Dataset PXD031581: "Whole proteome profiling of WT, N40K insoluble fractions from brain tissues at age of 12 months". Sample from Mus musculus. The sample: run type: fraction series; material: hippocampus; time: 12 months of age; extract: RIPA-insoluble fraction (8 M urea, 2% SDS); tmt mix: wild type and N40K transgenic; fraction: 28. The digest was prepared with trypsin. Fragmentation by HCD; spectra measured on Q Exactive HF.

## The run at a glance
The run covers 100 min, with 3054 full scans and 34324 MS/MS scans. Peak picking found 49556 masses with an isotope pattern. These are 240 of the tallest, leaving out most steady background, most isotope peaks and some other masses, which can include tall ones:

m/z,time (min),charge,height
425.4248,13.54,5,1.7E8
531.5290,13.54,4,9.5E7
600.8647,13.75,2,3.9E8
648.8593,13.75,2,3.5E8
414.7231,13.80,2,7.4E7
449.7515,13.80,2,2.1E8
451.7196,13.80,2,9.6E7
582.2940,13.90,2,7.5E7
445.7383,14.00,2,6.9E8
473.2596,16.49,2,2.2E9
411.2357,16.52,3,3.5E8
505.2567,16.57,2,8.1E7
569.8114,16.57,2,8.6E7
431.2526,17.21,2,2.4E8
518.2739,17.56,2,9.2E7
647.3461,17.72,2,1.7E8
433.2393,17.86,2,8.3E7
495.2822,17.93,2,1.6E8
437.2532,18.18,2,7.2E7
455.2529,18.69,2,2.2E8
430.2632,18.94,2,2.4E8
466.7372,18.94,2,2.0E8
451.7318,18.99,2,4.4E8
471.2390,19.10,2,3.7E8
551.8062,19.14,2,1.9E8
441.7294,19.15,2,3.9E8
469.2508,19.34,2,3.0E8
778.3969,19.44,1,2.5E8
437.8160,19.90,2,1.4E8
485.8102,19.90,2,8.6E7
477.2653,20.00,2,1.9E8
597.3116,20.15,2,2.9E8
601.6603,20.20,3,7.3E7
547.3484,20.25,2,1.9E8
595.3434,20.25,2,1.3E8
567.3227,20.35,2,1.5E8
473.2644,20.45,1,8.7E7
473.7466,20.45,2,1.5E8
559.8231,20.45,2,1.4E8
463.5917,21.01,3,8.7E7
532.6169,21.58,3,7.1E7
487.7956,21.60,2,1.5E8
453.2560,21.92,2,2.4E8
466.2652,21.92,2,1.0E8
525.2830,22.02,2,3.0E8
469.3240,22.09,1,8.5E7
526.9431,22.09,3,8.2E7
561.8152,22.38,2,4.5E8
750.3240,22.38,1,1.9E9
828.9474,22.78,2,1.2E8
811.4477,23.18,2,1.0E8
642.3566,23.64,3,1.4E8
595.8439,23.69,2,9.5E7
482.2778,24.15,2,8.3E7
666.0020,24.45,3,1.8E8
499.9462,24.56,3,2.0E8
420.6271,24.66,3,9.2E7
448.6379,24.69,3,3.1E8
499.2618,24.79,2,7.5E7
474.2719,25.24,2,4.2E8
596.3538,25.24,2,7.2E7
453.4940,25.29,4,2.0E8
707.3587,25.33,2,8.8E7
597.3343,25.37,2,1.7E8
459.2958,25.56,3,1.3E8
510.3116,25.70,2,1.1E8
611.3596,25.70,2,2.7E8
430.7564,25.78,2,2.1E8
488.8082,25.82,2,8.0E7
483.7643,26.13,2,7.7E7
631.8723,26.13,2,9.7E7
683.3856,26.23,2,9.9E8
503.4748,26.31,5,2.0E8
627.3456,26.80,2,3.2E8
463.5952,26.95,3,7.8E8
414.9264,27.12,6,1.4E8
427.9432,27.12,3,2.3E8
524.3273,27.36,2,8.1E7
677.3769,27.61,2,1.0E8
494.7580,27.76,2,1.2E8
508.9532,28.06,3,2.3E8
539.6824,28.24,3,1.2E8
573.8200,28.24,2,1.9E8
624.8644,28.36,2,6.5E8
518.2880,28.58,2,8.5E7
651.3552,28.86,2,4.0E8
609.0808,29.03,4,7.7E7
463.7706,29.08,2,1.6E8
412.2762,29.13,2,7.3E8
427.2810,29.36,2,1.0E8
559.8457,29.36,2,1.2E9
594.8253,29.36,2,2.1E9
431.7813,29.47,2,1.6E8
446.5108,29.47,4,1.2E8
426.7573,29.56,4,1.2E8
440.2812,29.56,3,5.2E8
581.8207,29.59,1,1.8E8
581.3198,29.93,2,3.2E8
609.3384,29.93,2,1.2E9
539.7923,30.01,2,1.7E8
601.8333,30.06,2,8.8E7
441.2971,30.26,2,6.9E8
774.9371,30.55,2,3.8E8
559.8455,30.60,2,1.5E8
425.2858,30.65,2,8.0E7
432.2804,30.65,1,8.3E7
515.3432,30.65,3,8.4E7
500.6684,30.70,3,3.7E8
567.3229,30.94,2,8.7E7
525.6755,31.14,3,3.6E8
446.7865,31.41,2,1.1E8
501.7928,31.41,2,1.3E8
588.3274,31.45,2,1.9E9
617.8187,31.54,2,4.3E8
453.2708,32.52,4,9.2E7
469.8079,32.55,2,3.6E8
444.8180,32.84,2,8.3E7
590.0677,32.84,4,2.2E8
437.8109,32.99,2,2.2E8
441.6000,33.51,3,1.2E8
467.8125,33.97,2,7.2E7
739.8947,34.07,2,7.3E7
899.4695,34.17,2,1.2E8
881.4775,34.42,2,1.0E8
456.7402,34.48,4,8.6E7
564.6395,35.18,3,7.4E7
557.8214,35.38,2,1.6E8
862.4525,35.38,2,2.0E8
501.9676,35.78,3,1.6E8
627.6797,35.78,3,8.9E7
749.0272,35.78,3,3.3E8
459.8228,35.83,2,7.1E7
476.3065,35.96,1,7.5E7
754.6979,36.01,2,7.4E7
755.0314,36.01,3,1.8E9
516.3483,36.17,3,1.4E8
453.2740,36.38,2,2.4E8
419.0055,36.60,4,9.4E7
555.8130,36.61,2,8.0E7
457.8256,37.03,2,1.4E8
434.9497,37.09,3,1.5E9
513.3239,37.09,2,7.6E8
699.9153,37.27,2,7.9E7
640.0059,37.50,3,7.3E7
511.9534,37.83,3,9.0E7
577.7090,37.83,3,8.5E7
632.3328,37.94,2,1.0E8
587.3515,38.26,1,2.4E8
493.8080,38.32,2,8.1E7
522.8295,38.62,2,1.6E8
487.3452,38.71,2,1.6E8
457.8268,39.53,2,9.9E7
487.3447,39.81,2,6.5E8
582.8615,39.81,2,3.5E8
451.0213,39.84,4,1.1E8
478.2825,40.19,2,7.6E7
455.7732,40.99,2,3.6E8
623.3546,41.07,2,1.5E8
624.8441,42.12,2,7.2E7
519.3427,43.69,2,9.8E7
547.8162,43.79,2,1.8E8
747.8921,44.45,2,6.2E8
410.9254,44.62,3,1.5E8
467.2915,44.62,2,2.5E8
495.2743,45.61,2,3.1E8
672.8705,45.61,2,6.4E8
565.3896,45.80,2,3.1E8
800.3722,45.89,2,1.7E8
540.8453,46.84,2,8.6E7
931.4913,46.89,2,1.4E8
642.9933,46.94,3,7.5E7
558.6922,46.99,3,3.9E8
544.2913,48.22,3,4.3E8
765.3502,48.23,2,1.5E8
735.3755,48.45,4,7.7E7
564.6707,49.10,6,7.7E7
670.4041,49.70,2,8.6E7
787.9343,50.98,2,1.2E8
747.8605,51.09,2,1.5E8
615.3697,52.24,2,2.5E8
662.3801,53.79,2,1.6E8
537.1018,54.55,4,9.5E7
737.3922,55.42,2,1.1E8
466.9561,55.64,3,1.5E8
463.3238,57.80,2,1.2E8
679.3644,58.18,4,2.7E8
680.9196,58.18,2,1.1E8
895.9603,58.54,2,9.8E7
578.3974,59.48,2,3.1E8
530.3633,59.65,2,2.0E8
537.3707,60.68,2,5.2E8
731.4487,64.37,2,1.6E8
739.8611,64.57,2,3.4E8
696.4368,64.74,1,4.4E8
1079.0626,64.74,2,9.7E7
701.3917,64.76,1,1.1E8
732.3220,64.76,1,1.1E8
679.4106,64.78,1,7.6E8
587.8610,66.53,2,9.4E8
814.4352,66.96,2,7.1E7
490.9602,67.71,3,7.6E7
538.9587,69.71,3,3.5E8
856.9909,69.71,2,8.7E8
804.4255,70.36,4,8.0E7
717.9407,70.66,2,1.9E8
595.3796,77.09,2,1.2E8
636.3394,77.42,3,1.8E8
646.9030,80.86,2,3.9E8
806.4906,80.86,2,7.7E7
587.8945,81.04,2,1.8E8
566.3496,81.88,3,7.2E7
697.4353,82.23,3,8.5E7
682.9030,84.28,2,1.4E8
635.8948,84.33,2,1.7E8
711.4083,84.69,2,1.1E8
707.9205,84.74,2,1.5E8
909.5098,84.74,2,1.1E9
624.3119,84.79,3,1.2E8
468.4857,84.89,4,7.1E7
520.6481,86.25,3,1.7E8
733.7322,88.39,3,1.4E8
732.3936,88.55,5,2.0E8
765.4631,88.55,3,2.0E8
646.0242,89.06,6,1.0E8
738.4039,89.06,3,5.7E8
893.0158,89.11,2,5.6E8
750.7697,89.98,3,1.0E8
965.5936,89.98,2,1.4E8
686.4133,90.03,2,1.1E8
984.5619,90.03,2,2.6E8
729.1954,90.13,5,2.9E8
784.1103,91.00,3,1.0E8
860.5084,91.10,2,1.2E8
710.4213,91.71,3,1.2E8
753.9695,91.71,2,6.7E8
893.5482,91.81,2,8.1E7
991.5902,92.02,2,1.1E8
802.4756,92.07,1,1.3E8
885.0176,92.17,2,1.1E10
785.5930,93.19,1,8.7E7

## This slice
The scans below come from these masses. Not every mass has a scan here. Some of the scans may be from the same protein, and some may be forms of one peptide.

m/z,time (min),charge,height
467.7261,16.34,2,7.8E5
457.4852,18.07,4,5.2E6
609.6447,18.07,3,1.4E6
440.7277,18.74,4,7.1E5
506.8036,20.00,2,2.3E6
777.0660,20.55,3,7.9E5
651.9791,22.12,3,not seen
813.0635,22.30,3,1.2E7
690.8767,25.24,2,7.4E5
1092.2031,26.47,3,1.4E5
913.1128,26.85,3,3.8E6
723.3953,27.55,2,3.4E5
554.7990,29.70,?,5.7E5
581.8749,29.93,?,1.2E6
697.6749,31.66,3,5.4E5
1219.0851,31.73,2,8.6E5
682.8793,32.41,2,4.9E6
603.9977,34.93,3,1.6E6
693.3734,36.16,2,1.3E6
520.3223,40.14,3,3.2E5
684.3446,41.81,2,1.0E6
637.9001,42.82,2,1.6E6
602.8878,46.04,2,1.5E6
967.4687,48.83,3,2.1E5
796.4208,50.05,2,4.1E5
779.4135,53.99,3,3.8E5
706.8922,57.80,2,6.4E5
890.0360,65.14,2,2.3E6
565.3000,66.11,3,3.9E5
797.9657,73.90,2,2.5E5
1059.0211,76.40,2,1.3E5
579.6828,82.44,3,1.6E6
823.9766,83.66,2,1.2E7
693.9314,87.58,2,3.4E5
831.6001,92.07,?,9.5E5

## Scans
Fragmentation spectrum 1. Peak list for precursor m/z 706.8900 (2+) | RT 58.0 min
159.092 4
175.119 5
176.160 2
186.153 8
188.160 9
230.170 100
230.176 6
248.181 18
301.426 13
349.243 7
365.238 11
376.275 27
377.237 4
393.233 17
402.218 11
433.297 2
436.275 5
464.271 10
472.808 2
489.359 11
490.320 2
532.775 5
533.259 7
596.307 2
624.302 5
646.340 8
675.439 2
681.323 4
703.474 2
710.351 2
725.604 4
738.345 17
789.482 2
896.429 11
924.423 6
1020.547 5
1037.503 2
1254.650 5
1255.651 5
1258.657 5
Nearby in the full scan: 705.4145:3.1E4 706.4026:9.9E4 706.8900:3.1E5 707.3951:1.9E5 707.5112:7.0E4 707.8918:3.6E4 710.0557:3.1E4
Interpretation: [TMT6plex]-YAC[Carbamidomethyl]GGWLK[TMT6plex]
ID confidence: 0.50
Next best: [TMT6plex]-YAC[Carbamidomethyl]GGWIK[TMT6plex] (prob. 0.50)
Fragment matches (best match): {"376.275": "y1", "489.359": "y2", "675.439": "y3", "789.482": "y5", "1020.547": "y7", "393.233": "b1", "464.271": "b2", "624.302": "b3", "681.323": "b4", "738.345": "b5", "924.423": "b6", "1037.503": "b7", "365.238": "a1", "436.275": "a2", "596.307": "a3", "710.351": "a5", "896.429": "a6", "159.092": "imm W", "230.170": "cleaved tag"}

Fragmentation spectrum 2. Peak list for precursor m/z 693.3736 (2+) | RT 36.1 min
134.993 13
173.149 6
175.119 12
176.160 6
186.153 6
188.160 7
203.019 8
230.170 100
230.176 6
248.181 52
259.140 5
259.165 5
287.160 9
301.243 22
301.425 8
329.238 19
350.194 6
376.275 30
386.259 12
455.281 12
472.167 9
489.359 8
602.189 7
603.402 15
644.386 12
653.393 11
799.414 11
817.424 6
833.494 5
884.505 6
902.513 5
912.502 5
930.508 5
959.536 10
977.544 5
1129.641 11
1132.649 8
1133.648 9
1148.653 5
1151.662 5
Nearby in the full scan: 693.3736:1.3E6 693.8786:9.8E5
Interpretation: unidentified

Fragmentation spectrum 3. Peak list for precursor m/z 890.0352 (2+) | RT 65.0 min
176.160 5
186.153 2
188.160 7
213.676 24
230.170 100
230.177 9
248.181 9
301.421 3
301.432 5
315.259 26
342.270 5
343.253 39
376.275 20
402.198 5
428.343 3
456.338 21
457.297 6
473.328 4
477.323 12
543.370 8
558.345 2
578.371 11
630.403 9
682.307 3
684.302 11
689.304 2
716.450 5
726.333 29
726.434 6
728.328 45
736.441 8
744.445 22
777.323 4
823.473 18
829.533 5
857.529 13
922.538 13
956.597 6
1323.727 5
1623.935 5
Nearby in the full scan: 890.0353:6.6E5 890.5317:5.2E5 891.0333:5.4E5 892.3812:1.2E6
Interpretation: [TMT6plex]-IISSNIVSGTTTK[TMT6plex]
ID confidence: 0.99
Next best: none found
Fragment matches: {"376.275": "y1", "477.323": "y2", "578.371": "y3", "736.441": "y5", "823.473": "y6", "922.538": "y7", "1323.727": "y11", "343.253": "b1", "456.338": "b2", "543.370": "b3", "630.403": "b4", "744.445": "b5", "857.529": "b6", "956.597": "b7", "726.434": "b5-H2O", "315.259": "a1", "428.343": "a2", "716.450": "a5", "829.533": "a6", "402.198": "ISSN internal", "230.170": "cleaved tag"}

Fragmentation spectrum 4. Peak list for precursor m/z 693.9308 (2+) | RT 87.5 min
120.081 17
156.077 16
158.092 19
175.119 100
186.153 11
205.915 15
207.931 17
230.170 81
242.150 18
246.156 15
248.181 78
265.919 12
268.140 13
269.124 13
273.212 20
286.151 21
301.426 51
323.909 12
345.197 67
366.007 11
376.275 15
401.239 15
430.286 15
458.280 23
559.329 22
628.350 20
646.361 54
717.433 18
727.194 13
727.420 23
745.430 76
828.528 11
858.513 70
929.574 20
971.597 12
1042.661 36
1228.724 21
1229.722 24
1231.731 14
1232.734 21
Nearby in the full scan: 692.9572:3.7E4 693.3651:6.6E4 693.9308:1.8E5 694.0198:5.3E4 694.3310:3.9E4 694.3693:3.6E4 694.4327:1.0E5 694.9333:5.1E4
Interpretation: [TMT6plex]-DLTSVLILQR
ID confidence: 0.99
Next best: none found
Fragment matches: {"175.119": "y1", "828.528": "y7", "929.574": "y8", "1042.661": "y9", "345.197": "b1", "458.280": "b2", "559.329": "b3", "646.361": "b4", "745.430": "b5", "858.513": "b6", "971.597": "b7", "158.092": "y1-NH3", "286.151": "y2-NH3", "628.350": "b4-H2O", "727.420": "b5-H2O", "430.286": "a2", "717.433": "a5", "242.150": "LQ internal", "401.239": "LTSV internal", "230.170": "cleaved tag"}

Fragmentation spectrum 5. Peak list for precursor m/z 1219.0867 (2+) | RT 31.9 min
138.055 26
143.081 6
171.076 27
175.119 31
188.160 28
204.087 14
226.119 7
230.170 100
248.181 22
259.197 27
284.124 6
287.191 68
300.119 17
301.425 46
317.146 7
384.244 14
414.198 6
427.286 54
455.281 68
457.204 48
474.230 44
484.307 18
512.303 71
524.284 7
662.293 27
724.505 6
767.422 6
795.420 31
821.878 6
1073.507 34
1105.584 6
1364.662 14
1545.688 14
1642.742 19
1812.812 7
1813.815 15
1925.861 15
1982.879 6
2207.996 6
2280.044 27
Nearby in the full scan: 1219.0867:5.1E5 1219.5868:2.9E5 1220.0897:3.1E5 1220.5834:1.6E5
Interpretation: [TMT6plex]-GPAGP[Oxidation]P[Oxidation]GPP[Oxidation]GASGSP[Oxidation]GLQGMP[Oxidation]GER
ID confidence: 0.40
Next best: none found
Fragment matches: {"175.119": "y1", "474.230": "y4", "662.293": "y6", "1073.507": "y10", "1545.688": "y16", "1642.742": "y17", "821.878": "y17^2", "1812.812": "y19", "1925.861": "y20", "1982.879": "y21", "287.191": "b1", "384.244": "b2", "455.281": "b3", "512.303": "b4", "795.420": "b7", "1364.662": "b14", "457.204": "y4-NH3", "259.197": "a1", "427.286": "a3", "484.307": "a4", "767.422": "a7", "143.081": "GP[Oxidation]-CO internal", "171.076": "GP[Oxidation] internal", "226.119": "PAG internal", "284.124": "GP[Oxidation]P[Oxidation] internal", "300.119": "P[Oxidation]GE internal", "230.170": "cleaved tag"}

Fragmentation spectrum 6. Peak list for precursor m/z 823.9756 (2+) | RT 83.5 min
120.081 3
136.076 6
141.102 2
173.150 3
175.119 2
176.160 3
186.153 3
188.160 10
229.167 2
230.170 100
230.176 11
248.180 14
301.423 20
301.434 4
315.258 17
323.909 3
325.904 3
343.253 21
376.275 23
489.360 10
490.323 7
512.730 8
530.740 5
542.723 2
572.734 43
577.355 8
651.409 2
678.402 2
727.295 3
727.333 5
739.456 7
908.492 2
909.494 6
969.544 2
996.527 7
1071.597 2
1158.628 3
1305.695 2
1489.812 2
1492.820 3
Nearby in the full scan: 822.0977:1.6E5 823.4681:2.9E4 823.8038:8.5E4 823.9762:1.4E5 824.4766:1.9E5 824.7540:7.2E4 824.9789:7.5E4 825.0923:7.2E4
Interpretation: [TMT6plex]-IFSTTESYLK[TMT6plex]
ID confidence: 0.99
Next best: none found
Fragment matches: {"376.275": "y1", "489.360": "y2", "739.456": "y4", "969.544": "y6", "343.253": "b1", "490.323": "b2", "577.355": "b3", "678.402": "b4", "908.492": "b6", "315.258": "a1", "120.081": "imm F", "136.076": "imm Y", "230.170": "cleaved tag"}

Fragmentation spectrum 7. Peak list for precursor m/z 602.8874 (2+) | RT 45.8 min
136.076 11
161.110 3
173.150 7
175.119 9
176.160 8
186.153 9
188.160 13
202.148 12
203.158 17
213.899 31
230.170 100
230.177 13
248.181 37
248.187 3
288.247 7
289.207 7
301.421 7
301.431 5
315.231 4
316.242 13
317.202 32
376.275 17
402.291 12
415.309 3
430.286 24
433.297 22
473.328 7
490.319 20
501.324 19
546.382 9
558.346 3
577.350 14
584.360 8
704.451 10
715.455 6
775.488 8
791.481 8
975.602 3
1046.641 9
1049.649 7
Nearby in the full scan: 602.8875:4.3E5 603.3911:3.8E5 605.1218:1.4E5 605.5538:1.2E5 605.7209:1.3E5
Interpretation: [TMT6plex]-SLATLGGK[TMT6plex]
ID confidence: 0.99
Next best: none found
Fragment matches: {"376.275": "y1", "433.297": "y2", "490.319": "y3", "704.451": "y5", "775.488": "y6", "317.202": "b1", "430.286": "b2", "501.324": "b3", "715.455": "b5", "584.360": "b4-H2O", "289.207": "a1", "402.291": "a2", "473.328": "a3", "230.170": "cleaved tag"}

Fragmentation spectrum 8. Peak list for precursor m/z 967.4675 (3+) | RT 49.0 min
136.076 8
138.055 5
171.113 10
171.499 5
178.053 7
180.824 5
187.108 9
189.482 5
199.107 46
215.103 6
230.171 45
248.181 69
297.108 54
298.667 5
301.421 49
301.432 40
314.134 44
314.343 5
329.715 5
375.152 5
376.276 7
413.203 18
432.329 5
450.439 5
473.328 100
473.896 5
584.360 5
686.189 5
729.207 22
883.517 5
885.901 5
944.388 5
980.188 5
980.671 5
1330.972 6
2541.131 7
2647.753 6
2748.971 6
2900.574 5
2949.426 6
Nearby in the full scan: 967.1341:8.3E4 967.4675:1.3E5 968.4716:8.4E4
Interpretation: none found

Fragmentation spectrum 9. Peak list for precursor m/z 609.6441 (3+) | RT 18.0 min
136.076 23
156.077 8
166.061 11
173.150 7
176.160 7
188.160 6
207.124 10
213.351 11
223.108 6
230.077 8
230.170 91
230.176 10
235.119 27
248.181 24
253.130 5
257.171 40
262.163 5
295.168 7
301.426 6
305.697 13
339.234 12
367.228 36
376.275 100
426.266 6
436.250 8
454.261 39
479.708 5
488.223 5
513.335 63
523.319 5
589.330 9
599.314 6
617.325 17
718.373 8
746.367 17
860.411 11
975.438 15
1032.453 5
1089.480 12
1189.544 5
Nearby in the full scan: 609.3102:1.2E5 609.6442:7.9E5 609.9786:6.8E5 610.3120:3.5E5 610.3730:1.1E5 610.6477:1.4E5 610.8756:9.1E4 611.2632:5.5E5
Interpretation: [TMT6plex]-HSYENDGGQPHK[TMT6plex]
ID confidence: 0.99
Next best: none found
Fragment matches: {"376.275": "y1", "513.335": "y2", "257.171": "y2^2", "305.697": "y3^2", "367.228": "b1", "454.261": "b2", "617.325": "b3", "746.367": "b4", "860.411": "b5", "975.438": "b6", "488.223": "b6^2", "1032.453": "b7", "1089.480": "b8", "436.250": "b2-H2O", "599.314": "b3-H2O", "479.708": "b6-NH3^2", "339.234": "a1", "426.266": "a2", "589.330": "a3", "718.373": "a4", "207.124": "PH-CO internal", "230.077": "ND internal", "235.119": "PH internal", "136.076": "imm Y", "230.170": "cleaved tag"}

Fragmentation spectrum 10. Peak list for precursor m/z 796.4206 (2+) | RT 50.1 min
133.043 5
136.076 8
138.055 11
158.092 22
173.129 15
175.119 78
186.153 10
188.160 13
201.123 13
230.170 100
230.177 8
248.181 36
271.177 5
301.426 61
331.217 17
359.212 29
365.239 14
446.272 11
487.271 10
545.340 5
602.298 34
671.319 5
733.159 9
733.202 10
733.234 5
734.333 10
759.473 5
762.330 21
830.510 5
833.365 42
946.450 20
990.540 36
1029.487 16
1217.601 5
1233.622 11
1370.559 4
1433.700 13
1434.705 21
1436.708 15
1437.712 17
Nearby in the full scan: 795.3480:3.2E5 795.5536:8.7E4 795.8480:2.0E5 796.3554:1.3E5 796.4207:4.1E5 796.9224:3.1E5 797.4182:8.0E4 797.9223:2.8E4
Interpretation: [TMT6plex]-EQDC[Carbamidomethyl]ALTVASLR
ID confidence: 0.99
Next best: none found
Fragment matches: {"175.119": "y1", "446.272": "y4", "545.340": "y5", "759.473": "y7", "830.510": "y8", "990.540": "y9", "1233.622": "y11", "359.212": "b1", "487.271": "b2", "602.298": "b3", "762.330": "b4", "833.365": "b5", "946.450": "b6", "1217.601": "b9", "158.092": "y1-NH3", "271.177": "y2-NH3", "1029.487": "b7-H2O", "331.217": "a1", "734.333": "a4", "173.129": "TV-CO internal", "201.123": "TV internal", "133.043": "imm C(cam)", "230.170": "cleaved tag"}

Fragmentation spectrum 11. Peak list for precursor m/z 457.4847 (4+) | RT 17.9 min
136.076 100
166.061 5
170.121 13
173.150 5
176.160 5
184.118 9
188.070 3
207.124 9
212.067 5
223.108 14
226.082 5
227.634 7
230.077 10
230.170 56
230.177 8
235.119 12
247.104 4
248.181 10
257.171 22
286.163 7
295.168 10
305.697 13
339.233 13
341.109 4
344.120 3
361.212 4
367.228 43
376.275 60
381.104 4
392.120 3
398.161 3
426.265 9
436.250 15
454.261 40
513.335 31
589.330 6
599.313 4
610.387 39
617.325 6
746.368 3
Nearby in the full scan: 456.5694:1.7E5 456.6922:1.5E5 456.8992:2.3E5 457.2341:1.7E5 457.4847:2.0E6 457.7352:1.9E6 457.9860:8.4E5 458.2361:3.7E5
The same neutral mass as scan 9, in a different charge state and at about the same time. The peaks in common include that scan's b1, b2, b3, b4, y1, y2, y2^2 and y3^2.
Interpretation: [TMT6plex]-HSYENDGGQPHK[TMT6plex]
ID confidence: 0.99
Next best: none found
Fragment matches: {"376.275": "y1", "513.335": "y2", "257.171": "y2^2", "610.387": "y3", "305.697": "y3^2", "367.228": "b1", "184.118": "b1^2", "454.261": "b2", "227.634": "b2^2", "617.325": "b3", "746.368": "b4", "361.212": "y4-NH3^2", "436.250": "b2-H2O", "599.313": "b3-H2O", "339.233": "a1", "426.265": "a2", "589.330": "a3", "207.124": "PH-CO internal", "230.077": "ND internal", "235.119": "PH internal", "344.120": "NDGG internal", "136.076": "imm Y", "230.170": "cleaved tag"}

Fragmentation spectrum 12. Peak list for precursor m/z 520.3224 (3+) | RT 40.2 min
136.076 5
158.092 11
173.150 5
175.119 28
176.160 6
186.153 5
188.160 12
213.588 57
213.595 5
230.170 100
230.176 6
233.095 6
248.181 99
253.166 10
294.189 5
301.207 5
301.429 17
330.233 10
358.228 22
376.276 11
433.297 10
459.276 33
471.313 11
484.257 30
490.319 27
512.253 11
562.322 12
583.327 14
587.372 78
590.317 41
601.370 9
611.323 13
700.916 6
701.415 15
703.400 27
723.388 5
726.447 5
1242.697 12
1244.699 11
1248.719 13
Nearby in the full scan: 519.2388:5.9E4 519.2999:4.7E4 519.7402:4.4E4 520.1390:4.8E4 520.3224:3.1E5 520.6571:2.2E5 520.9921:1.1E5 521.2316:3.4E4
Interpretation: [TMT6plex]-QTMLLRPGGK[TMT6plex]
ID confidence: 0.99
Next best: none found
Fragment matches: {"376.276": "y1", "433.297": "y2", "490.319": "y3", "587.372": "y4", "294.189": "y4^2", "601.370": "y9^2", "358.228": "b1", "459.276": "b2", "590.317": "b3", "703.400": "b4", "726.447": "y5-NH3", "330.233": "a1", "562.322": "a3", "230.170": "cleaved tag"}

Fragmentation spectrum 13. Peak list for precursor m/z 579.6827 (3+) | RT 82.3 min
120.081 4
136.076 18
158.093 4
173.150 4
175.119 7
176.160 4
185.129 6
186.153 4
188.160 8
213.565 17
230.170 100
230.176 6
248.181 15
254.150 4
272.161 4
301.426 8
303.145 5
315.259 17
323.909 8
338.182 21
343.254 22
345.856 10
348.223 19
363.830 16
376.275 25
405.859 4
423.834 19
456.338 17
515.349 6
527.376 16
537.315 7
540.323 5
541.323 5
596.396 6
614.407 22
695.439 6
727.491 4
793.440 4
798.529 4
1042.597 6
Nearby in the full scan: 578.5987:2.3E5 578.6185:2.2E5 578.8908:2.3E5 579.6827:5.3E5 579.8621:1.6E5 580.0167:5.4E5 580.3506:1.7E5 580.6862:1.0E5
Interpretation: [TMT6plex]-LLASIAEDYRK[TMT6plex]
ID confidence: 0.99
Next best: none found
Fragment matches: {"376.275": "y1", "695.439": "y3", "348.223": "y3^2", "343.254": "b1", "456.338": "b2", "527.376": "b3", "614.407": "b4", "727.491": "b5", "798.529": "b6", "1042.597": "b8", "515.349": "y2-NH3", "793.440": "y4-NH3", "596.396": "b4-H2O", "315.259": "a1", "254.150": "LAS-H2O internal", "272.161": "LAS internal", "136.076": "imm Y", "230.170": "cleaved tag"}

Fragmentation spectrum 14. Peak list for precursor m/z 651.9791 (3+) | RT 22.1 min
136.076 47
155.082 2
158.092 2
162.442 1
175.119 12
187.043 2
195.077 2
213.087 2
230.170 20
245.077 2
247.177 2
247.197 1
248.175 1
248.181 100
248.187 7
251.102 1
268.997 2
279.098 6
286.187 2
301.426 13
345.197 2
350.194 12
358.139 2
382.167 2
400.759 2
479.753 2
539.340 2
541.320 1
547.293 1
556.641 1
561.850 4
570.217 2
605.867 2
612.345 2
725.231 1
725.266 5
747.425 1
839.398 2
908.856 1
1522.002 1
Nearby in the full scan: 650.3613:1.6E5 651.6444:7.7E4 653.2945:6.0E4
Interpretation: unidentified

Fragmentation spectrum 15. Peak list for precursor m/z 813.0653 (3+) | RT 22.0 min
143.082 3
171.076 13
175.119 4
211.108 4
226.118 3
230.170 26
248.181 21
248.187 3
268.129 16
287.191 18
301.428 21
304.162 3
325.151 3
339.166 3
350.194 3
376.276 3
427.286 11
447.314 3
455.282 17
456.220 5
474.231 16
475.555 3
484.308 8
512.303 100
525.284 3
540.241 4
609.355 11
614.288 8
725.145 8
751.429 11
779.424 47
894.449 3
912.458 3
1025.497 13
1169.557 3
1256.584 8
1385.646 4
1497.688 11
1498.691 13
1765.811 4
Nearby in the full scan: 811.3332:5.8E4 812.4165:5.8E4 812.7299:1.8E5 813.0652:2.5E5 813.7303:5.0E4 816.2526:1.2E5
Interpretation: [TMT6plex]-GPAGPP[Oxidation]GPP[Oxidation]GASGSP[Oxidation]GLQGM[Oxidation]P[Oxidation]GER
ID confidence: 0.25
Next best: [TMT6plex]-GPAGPP[Oxidation]GP[Oxidation]P[Oxidation]GASGSP[Oxidation]GLQGMP[Oxidation]GER (prob. 0.10)
Fragment matches (best match): {"175.119": "y1", "304.162": "y2", "474.231": "y4", "287.191": "b1", "455.282": "b3", "512.303": "b4", "609.355": "b5", "779.424": "b7", "456.220": "y4-H2O", "614.288": "y6-CH4SO", "912.458": "y9-CH4SO", "1025.497": "y10-CH4SO", "1169.557": "y12-CH4SO", "1256.584": "y13-CH4SO", "1497.688": "y16-CH4SO", "427.286": "a3", "484.308": "a4", "751.429": "a7", "143.082": "P[Oxidation]G-CO internal", "171.076": "P[Oxidation]G internal", "211.108": "PP[Oxidation] internal", "226.118": "PAG internal", "268.129": "GPP[Oxidation] internal", "325.151": "GPP[Oxidation]G internal", "339.166": "AGPP[Oxidation] internal", "230.170": "cleaved tag", "1498.691": "y16-CH4SO iso1"}

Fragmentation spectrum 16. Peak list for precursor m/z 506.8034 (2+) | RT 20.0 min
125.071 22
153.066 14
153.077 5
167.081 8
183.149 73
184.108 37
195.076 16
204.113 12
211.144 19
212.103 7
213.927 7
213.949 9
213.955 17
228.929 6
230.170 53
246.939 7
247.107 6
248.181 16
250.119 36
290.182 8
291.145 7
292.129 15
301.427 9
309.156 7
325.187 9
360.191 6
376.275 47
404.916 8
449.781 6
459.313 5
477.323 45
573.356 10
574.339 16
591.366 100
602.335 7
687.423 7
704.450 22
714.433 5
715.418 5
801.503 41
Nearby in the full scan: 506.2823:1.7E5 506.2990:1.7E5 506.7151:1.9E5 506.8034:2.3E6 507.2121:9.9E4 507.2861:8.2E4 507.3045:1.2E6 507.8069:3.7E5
Interpretation: NPPINTK[TMT6plex]
ID confidence: 0.99
Next best: none found
Fragment matches: {"376.275": "y1", "477.323": "y2", "591.366": "y3", "704.450": "y4", "801.503": "y5", "449.781": "y6^2", "212.103": "b2", "309.156": "b3", "459.313": "y2-H2O", "573.356": "y3-H2O", "574.339": "y3-NH3", "687.423": "y4-NH3", "195.076": "b2-NH3", "291.145": "b3-H2O", "292.129": "b3-NH3", "184.108": "a2", "183.149": "PI-CO internal", "211.144": "PI internal", "325.187": "PIN internal", "230.170": "cleaved tag"}

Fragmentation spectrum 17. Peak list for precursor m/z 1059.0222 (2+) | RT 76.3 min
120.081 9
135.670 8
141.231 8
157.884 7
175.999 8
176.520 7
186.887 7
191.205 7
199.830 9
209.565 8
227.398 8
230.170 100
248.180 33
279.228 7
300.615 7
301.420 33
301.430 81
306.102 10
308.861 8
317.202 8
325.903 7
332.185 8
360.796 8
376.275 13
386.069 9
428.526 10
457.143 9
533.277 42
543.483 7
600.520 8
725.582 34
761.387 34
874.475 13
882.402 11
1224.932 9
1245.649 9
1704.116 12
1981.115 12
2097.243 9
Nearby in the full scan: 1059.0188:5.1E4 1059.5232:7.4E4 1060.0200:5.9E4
Interpretation: [TMT6plex]-SSEVEIFVDC[Carbamidomethyl]EC[Carbamidomethyl]GK[TMT6plex]
ID confidence: 0.90
Next best: none found
Fragment matches: {"376.275": "y1", "882.402": "y5", "317.202": "b1", "533.277": "b3", "761.387": "b5", "874.475": "b6", "120.081": "imm F", "230.170": "cleaved tag"}

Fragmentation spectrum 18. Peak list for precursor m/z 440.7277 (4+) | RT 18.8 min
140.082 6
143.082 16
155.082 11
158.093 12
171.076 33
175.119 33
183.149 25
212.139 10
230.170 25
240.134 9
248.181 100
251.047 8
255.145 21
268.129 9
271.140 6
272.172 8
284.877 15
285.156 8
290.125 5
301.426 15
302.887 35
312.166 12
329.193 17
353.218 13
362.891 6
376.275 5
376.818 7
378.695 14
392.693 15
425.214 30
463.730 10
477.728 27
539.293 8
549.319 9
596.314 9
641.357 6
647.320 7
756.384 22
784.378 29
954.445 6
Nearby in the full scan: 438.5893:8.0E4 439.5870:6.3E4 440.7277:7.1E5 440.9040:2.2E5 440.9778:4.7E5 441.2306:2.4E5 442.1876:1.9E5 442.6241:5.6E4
Interpretation: [TMT6plex]-DGTSGHP[Oxidation]GPIGPP[Oxidation]GPR
ID confidence: 0.70
Next best: none found
Fragment matches: {"175.119": "y1", "272.172": "y2", "329.193": "y3", "539.293": "y5", "596.314": "y6", "647.320": "b5", "784.378": "b6", "392.693": "b6^2", "954.445": "b8", "477.728": "b8^2", "158.093": "y1-NH3", "255.145": "y2-NH3", "312.166": "y3-NH3", "425.214": "y4-NH3", "756.384": "a6", "268.129": "P[Oxidation]GP internal", "230.170": "cleaved tag"}

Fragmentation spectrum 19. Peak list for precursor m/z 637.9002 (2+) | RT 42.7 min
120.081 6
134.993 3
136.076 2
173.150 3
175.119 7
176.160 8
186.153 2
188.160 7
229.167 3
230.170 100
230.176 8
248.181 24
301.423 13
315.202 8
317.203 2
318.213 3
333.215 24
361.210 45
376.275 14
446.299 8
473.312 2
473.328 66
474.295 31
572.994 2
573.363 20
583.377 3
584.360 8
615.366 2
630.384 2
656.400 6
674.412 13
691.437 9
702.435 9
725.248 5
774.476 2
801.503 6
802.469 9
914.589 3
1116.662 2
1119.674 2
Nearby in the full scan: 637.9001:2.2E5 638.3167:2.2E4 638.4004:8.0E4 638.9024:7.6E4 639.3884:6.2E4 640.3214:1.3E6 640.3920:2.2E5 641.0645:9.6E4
Interpretation: [TMT6plex]-MIVTQPK[TMT6plex]
ID confidence: 0.99
Next best: none found
Fragment matches: {"376.275": "y1", "473.328": "y2", "702.435": "y4", "801.503": "y5", "914.589": "y6", "361.210": "b1", "474.295": "b2", "573.363": "b3", "674.412": "b4", "802.469": "b5", "583.377": "y3-H2O", "584.360": "y3-NH3", "656.400": "b4-H2O", "333.215": "a1", "446.299": "a2", "774.476": "a5", "230.170": "cleaved tag"}

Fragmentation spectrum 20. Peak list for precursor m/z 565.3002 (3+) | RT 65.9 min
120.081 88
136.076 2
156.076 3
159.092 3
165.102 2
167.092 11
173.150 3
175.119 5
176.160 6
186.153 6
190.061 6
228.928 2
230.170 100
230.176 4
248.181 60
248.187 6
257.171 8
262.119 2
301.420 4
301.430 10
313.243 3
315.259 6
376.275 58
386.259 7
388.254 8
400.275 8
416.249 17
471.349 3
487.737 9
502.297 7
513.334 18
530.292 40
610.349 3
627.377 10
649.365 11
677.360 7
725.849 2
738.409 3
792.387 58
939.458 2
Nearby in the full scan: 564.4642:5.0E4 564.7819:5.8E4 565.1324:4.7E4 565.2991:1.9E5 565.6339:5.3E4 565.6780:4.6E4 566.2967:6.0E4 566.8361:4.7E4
Interpretation: [TMT6plex]-WNFDFQNHK[TMT6plex]
ID confidence: 0.99
Next best: none found
Fragment matches: {"376.275": "y1", "513.334": "y2", "257.171": "y2^2", "627.377": "y3", "416.249": "b1", "530.292": "b2", "677.360": "b3", "792.387": "b4", "939.458": "b5", "610.349": "y3-NH3", "738.409": "y4-NH3", "388.254": "a1", "502.297": "a2", "649.365": "a3", "262.119": "NF internal", "120.081": "imm F", "159.092": "imm W", "230.170": "cleaved tag"}

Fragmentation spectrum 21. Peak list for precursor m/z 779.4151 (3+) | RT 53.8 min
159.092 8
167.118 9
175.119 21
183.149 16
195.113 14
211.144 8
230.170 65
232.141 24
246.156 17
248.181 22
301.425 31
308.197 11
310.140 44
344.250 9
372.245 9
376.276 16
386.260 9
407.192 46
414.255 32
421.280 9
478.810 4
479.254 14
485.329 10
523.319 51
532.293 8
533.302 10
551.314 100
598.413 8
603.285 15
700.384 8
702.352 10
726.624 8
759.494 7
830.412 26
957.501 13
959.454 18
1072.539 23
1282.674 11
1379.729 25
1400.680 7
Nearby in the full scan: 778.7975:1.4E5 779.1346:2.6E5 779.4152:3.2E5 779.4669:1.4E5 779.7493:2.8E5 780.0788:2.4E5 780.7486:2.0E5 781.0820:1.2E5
Interpretation: [TMT6plex]-PSHPPPDPPILEGAVGGNEAR
ID confidence: 0.99
Next best: none found
Fragment matches: {"175.119": "y1", "246.156": "y2", "603.285": "y6", "702.352": "y7", "830.412": "y9", "959.454": "y10", "1072.539": "y11", "1282.674": "y13", "1379.729": "y14", "414.255": "b2", "551.314": "b3", "957.501": "b7", "479.254": "b7^2", "407.192": "y9-NH3^2", "533.302": "b3-H2O", "386.260": "a2", "523.319": "a3", "167.118": "PP-CO internal", "183.149": "PI-CO internal", "195.113": "PP internal", "211.144": "PI internal", "308.197": "PPI internal", "310.140": "PPD internal", "421.280": "PPIL internal", "230.170": "cleaved tag"}

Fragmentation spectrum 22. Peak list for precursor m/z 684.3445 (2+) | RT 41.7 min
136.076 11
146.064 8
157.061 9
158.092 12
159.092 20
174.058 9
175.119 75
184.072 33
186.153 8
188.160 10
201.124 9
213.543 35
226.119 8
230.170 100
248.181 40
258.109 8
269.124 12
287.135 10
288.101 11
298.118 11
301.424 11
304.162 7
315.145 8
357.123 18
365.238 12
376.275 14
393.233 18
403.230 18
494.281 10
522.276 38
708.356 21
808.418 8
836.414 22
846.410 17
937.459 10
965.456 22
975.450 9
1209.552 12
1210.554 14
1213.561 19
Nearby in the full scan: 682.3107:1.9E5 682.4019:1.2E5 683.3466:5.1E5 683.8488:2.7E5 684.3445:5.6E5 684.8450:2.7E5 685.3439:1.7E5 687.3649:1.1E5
Interpretation: [TMT6plex]-YEWQEVER
ID confidence: 0.99
Next best: none found
Fragment matches: {"175.119": "y1", "304.162": "y2", "403.230": "y3", "846.410": "y6", "975.450": "y7", "393.233": "b1", "522.276": "b2", "708.356": "b3", "836.414": "b4", "965.456": "b5", "158.092": "y1-NH3", "287.135": "y2-NH3", "365.238": "a1", "494.281": "a2", "808.418": "a4", "937.459": "a5", "258.109": "QE internal", "315.145": "WQ internal", "136.076": "imm Y", "159.092": "imm W", "230.170": "cleaved tag"}

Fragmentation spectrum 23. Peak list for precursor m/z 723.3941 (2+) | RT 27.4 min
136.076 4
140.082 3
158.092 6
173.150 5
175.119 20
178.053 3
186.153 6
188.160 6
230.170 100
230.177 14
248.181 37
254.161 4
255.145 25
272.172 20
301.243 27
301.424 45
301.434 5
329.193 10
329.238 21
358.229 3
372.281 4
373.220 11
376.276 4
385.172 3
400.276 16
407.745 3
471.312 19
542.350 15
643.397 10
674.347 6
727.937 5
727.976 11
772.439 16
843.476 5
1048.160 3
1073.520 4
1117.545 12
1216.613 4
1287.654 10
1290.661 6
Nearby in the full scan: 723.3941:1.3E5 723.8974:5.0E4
Interpretation: [TMT6plex]-VAAATEATETPR
ID confidence: 0.99
Next best: none found
Fragment matches: {"175.119": "y1", "272.172": "y2", "373.220": "y3", "674.347": "y6", "1117.545": "y11", "329.238": "b1", "400.276": "b2", "471.312": "b3", "542.350": "b4", "643.397": "b5", "772.439": "b6", "843.476": "b7", "158.092": "y1-NH3", "254.161": "y2-H2O", "255.145": "y2-NH3", "301.243": "a1", "372.281": "a2", "230.170": "cleaved tag"}

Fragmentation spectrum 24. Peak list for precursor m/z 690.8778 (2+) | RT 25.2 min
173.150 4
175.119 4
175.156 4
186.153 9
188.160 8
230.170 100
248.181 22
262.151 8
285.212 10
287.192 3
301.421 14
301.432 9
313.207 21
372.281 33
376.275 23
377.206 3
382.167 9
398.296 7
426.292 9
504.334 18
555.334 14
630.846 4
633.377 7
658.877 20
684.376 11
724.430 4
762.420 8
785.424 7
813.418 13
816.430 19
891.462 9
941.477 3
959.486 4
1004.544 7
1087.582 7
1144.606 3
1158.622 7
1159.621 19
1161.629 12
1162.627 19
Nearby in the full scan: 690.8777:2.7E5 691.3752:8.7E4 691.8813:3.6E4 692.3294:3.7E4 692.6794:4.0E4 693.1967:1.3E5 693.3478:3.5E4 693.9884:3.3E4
Interpretation: [TMT6plex]-M[Oxidation]IEEEQK[TMT6plex]
ID confidence: 0.90
Next best: none found
Fragment matches: {"376.275": "y1", "504.334": "y2", "633.377": "y3", "762.420": "y4", "891.462": "y5", "1004.544": "y6", "377.206": "b1", "426.292": "b2-CH4SO", "555.334": "b3-CH4SO", "684.376": "b4-CH4SO", "813.418": "b5-CH4SO", "941.477": "b6-CH4SO", "658.877": "precursor-CH4SO^2", "230.170": "cleaved tag"}

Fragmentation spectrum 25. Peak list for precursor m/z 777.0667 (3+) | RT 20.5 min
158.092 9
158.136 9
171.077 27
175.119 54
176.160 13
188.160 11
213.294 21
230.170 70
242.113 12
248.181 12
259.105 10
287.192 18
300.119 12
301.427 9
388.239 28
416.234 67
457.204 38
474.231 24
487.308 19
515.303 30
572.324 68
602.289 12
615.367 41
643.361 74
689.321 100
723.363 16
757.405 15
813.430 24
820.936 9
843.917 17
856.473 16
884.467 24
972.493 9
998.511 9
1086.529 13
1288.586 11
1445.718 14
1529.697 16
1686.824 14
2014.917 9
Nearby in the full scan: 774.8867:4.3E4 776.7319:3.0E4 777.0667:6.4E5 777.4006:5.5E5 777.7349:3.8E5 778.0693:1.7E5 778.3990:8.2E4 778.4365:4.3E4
Interpretation: [TMT6plex]-GEVGAP[Oxidation]GAP[Oxidation]GGK[TMT6plex]GDSGAP[Oxidation]GER
ID confidence: 0.75
Next best: none found
Fragment matches: {"175.119": "y1", "474.231": "y4", "602.289": "y6", "689.321": "y7", "1445.718": "y13", "723.363": "y13^2", "1686.824": "y16", "843.917": "y16^2", "287.192": "b1", "416.234": "b2", "515.303": "b3", "572.324": "b4", "643.361": "b5", "813.430": "b7", "884.467": "b8", "820.936": "b14^2", "158.092": "y1-NH3", "457.204": "y4-NH3", "388.239": "a2", "487.308": "a3", "615.367": "a5", "856.473": "a8", "171.077": "P[Oxidation]G internal", "242.113": "GAP[Oxidation] internal", "300.119": "P[Oxidation]GE internal", "757.405": "P[Oxidation]GGK[TMT6plex]GD internal", "230.170": "cleaved tag"}

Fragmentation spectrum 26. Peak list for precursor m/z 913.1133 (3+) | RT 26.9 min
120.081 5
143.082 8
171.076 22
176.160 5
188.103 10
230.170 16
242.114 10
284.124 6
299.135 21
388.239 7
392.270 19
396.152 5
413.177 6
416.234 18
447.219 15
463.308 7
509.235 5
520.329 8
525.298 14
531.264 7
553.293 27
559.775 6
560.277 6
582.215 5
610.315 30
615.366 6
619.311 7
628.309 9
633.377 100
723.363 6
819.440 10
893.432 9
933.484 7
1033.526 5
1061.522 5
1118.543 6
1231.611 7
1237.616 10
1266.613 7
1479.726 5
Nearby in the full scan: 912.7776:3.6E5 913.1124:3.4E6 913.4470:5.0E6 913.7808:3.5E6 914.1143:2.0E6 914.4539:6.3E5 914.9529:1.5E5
Interpretation: not identified

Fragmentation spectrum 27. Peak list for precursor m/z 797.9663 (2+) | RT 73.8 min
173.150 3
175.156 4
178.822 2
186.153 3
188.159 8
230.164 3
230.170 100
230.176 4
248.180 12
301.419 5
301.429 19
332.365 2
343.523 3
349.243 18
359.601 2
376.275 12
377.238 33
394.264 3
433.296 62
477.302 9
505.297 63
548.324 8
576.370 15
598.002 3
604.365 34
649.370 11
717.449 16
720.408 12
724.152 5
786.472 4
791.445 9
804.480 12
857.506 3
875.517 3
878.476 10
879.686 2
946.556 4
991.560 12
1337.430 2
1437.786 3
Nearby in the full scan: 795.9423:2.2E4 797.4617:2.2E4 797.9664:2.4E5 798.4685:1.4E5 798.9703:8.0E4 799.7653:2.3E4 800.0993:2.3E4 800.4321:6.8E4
Interpretation: [TMT6plex]-FQVLSAATDGK[TMT6plex]
ID confidence: 0.99
Next best: none found
Fragment matches: {"376.275": "y1", "433.296": "y2", "548.324": "y3", "649.370": "y4", "720.408": "y5", "791.445": "y6", "878.476": "y7", "991.560": "y8", "377.238": "b1", "505.297": "b2", "604.365": "b3", "717.449": "b4", "804.480": "b5", "875.517": "b6", "946.556": "b7", "786.472": "b5-H2O", "857.506": "b6-H2O", "349.243": "a1", "477.302": "a2", "576.370": "a3", "230.170": "cleaved tag"}

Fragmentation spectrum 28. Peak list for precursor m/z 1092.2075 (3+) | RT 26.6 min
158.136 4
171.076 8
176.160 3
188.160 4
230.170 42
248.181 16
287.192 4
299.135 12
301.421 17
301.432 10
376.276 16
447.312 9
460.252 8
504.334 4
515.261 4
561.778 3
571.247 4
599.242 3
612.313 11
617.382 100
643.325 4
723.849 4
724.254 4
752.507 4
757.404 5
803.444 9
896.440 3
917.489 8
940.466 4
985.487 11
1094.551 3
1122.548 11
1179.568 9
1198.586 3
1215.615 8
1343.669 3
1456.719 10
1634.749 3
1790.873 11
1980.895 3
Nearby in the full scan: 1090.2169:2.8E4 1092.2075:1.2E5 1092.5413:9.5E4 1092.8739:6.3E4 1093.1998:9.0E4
Interpretation: [TMT6plex]-GGP[Oxidation]GERGEHGPP[Oxidation]GPAGFP[Oxidation]GAP[Oxidation]GQNGEP[Oxidation]GAK[TMT6plex]
ID confidence: 0.65
Next best: none found
Fragment matches: {"376.276": "y1", "447.312": "y2", "504.334": "y3", "617.382": "y4", "803.444": "y6", "917.489": "y7", "1215.615": "y10", "1343.669": "y12", "1456.719": "y13", "287.192": "b1", "643.325": "b5", "985.487": "b8", "1122.548": "b9", "561.778": "b9^2", "1179.568": "b10", "723.849": "b13^2", "1198.586": "y10-NH3", "1094.551": "a9", "171.076": "GP[Oxidation] internal", "299.135": "P[Oxidation]GQ internal", "599.242": "P[Oxidation]GQNGE internal", "230.170": "cleaved tag"}

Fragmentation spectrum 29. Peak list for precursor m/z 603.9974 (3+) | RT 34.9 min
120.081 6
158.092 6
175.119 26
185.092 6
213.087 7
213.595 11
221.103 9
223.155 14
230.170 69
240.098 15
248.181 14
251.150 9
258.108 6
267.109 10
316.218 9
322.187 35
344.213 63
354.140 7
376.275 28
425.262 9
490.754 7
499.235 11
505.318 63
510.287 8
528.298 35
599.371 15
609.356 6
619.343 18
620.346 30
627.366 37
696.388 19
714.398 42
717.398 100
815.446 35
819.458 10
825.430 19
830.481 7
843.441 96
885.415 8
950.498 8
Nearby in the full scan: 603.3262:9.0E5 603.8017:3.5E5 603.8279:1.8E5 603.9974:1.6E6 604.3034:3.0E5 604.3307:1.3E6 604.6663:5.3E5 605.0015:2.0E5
Interpretation: [TMT6plex]-NPSVSEHLPDEK[TMT6plex]
ID confidence: 0.99
Next best: none found
Fragment matches: {"376.275": "y1", "505.318": "y2", "620.346": "y3", "717.398": "y4", "830.481": "y5", "344.213": "b1", "528.298": "b3", "627.366": "b4", "714.398": "b5", "843.441": "b6", "490.754": "b7^2", "510.287": "b3-H2O", "609.356": "b4-H2O", "696.388": "b5-H2O", "825.430": "b6-H2O", "316.218": "a1", "599.371": "a4", "815.446": "a6", "185.092": "PS internal", "213.087": "PD internal", "223.155": "HL-CO internal", "251.150": "HL internal", "267.109": "EH internal", "354.140": "SEH internal", "230.170": "cleaved tag"}

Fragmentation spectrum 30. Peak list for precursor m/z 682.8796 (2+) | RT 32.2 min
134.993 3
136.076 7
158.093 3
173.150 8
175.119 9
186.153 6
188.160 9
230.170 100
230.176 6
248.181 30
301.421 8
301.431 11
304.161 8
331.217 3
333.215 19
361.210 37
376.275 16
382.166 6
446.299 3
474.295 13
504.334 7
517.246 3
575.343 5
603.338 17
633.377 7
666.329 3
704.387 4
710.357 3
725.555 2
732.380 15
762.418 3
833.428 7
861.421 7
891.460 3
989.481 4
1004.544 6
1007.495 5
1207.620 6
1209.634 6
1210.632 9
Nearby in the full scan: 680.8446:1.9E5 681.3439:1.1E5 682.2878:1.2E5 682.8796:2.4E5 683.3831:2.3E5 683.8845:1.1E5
Compared with scan 24, the neutral mass is about 16.00 Da lighter. The peaks in common include scan 24's y1, y2, y3, y4, y5 and y6. Moved by the same mass: that scan's b1 to 361.210.
Interpretation: [TMT6plex]-MIEEEQK[TMT6plex]
ID confidence: 0.99
Next best: none found
Fragment matches: {"376.275": "y1", "504.334": "y2", "633.377": "y3", "762.418": "y4", "891.460": "y5", "1004.544": "y6", "361.210": "b1", "474.295": "b2", "603.338": "b3", "732.380": "b4", "861.421": "b5", "989.481": "b6", "333.215": "a1", "446.299": "a2", "575.343": "a3", "704.387": "a4", "833.428": "a5", "230.170": "cleaved tag"}

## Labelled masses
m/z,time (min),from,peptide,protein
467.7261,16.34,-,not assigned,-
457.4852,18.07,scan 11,[TMT6plex]-HSYENDGGQPHK[TMT6plex],Ncbp1
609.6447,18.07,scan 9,[TMT6plex]-HSYENDGGQPHK[TMT6plex],Ncbp1
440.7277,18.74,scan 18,[TMT6plex]-DGTSGHP[Oxidation]GPIGPP[Oxidation]GPR (uncertain),"Col3a1, if the peptide is right"
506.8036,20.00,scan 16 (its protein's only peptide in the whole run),NPPINTK[TMT6plex],Arpc5 (rests on one peptide)
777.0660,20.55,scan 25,[TMT6plex]-GEVGAP[Oxidation]GAP[Oxidation]GGK[TMT6plex]GDSGAP[Oxidation]GER (uncertain),"Col3a1, if the peptide is right"
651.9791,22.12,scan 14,not assigned,-
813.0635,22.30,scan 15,[TMT6plex]-GPAGPP[Oxidation]GPP[Oxidation]GASGSP[Oxidation]GLQGM[Oxidation]P[Oxidation]GER (only a guess),"Col3a1, if the peptide is right"
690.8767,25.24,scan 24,[TMT6plex]-M[Oxidation]IEEEQK[TMT6plex],Pcm1
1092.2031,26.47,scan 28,[TMT6plex]-GGP[Oxidation]GERGEHGPP[Oxidation]GPAGFP[Oxidation]GAP[Oxidation]GQNGEP[Oxidation]GAK[TMT6plex] (uncertain),"Col3a1, if the peptide is right"
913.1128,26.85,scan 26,not assigned,-
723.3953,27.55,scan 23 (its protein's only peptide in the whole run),[TMT6plex]-VAAATEATETPR,Armcx2 (rests on one peptide)
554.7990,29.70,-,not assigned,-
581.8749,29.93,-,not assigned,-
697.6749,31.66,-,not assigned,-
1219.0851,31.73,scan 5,[TMT6plex]-GPAGP[Oxidation]P[Oxidation]GPP[Oxidation]GASGSP[Oxidation]GLQGMP[Oxidation]GER (only a guess),"Col3a1, if the peptide is right"
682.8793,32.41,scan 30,[TMT6plex]-MIEEEQK[TMT6plex],Pcm1
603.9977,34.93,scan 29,[TMT6plex]-NPSVSEHLPDEK[TMT6plex],Pcm1
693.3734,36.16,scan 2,not assigned,-
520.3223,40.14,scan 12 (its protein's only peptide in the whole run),[TMT6plex]-QTMLLRPGGK[TMT6plex],Cebpz (rests on one peptide)
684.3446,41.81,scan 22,[TMT6plex]-YEWQEVER,Cdkn1b
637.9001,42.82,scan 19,[TMT6plex]-MIVTQPK[TMT6plex],Emsy
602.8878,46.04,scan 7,[TMT6plex]-SLATLGGK[TMT6plex],Emsy
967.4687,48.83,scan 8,not assigned,-
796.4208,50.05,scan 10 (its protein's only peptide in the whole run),[TMT6plex]-EQDC[Carbamidomethyl]ALTVASLR,Otud6b (rests on one peptide)
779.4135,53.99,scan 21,[TMT6plex]-PSHPPPDPPILEGAVGGNEAR,Gapvd1
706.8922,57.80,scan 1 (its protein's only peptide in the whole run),[TMT6plex]-YAC[Carbamidomethyl]GGWLK[TMT6plex] (I or L uncertain),Ece1 (or a close relative) (rests on one peptide)
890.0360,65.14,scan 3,[TMT6plex]-IISSNIVSGTTTK[TMT6plex],Emsy
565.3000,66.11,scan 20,[TMT6plex]-WNFDFQNHK[TMT6plex],Cdkn1b
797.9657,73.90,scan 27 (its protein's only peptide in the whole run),[TMT6plex]-FQVLSAATDGK[TMT6plex],Dync2i2 (rests on one peptide)
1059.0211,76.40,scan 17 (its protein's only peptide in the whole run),[TMT6plex]-SSEVEIFVDC[Carbamidomethyl]EC[Carbamidomethyl]GK[TMT6plex],Tph2 (rests on one peptide)
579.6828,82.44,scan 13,[TMT6plex]-LLASIAEDYRK[TMT6plex],Gapvd1
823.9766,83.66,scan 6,[TMT6plex]-IFSTTESYLK[TMT6plex],Ncbp1
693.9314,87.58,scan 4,[TMT6plex]-DLTSVLILQR,Sptb
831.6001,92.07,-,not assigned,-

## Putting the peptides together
- Scans 3, 7 and 19: 3 peptides of BRCA2-interacting transcriptional repressor EMSY (Emsy, Q8BMB0). These scans cover residues 510-530 and 597-603 of its 1264 residues.
- Scans 6, 9 and 11: 2 peptides of Nuclear cap-binding protein subunit 1 (Ncbp1, Q3UYV9). These scans cover residues 6-17 and 195-204 of its 790 residues.
- Scans 13 and 21: 2 peptides of GTPase-activating protein and VPS9 domain-containing protein 1 (Gapvd1, Q6PAR5). These scans cover residues 850-870 and 1179-1189 of its 1458 residues.
- Scans 20 and 22: 2 peptides of Cyclin-dependent kinase inhibitor 1B (Cdkn1b, P46414). These scans cover residues 60-68 and 74-81 of its 197 residues.
- Scans 24, 29 and 30: 2 peptides of Pericentriolar material 1 protein (Pcm1, Q9R0L6). These scans cover residues 382-393 and 1986-1992 of its 2025 residues.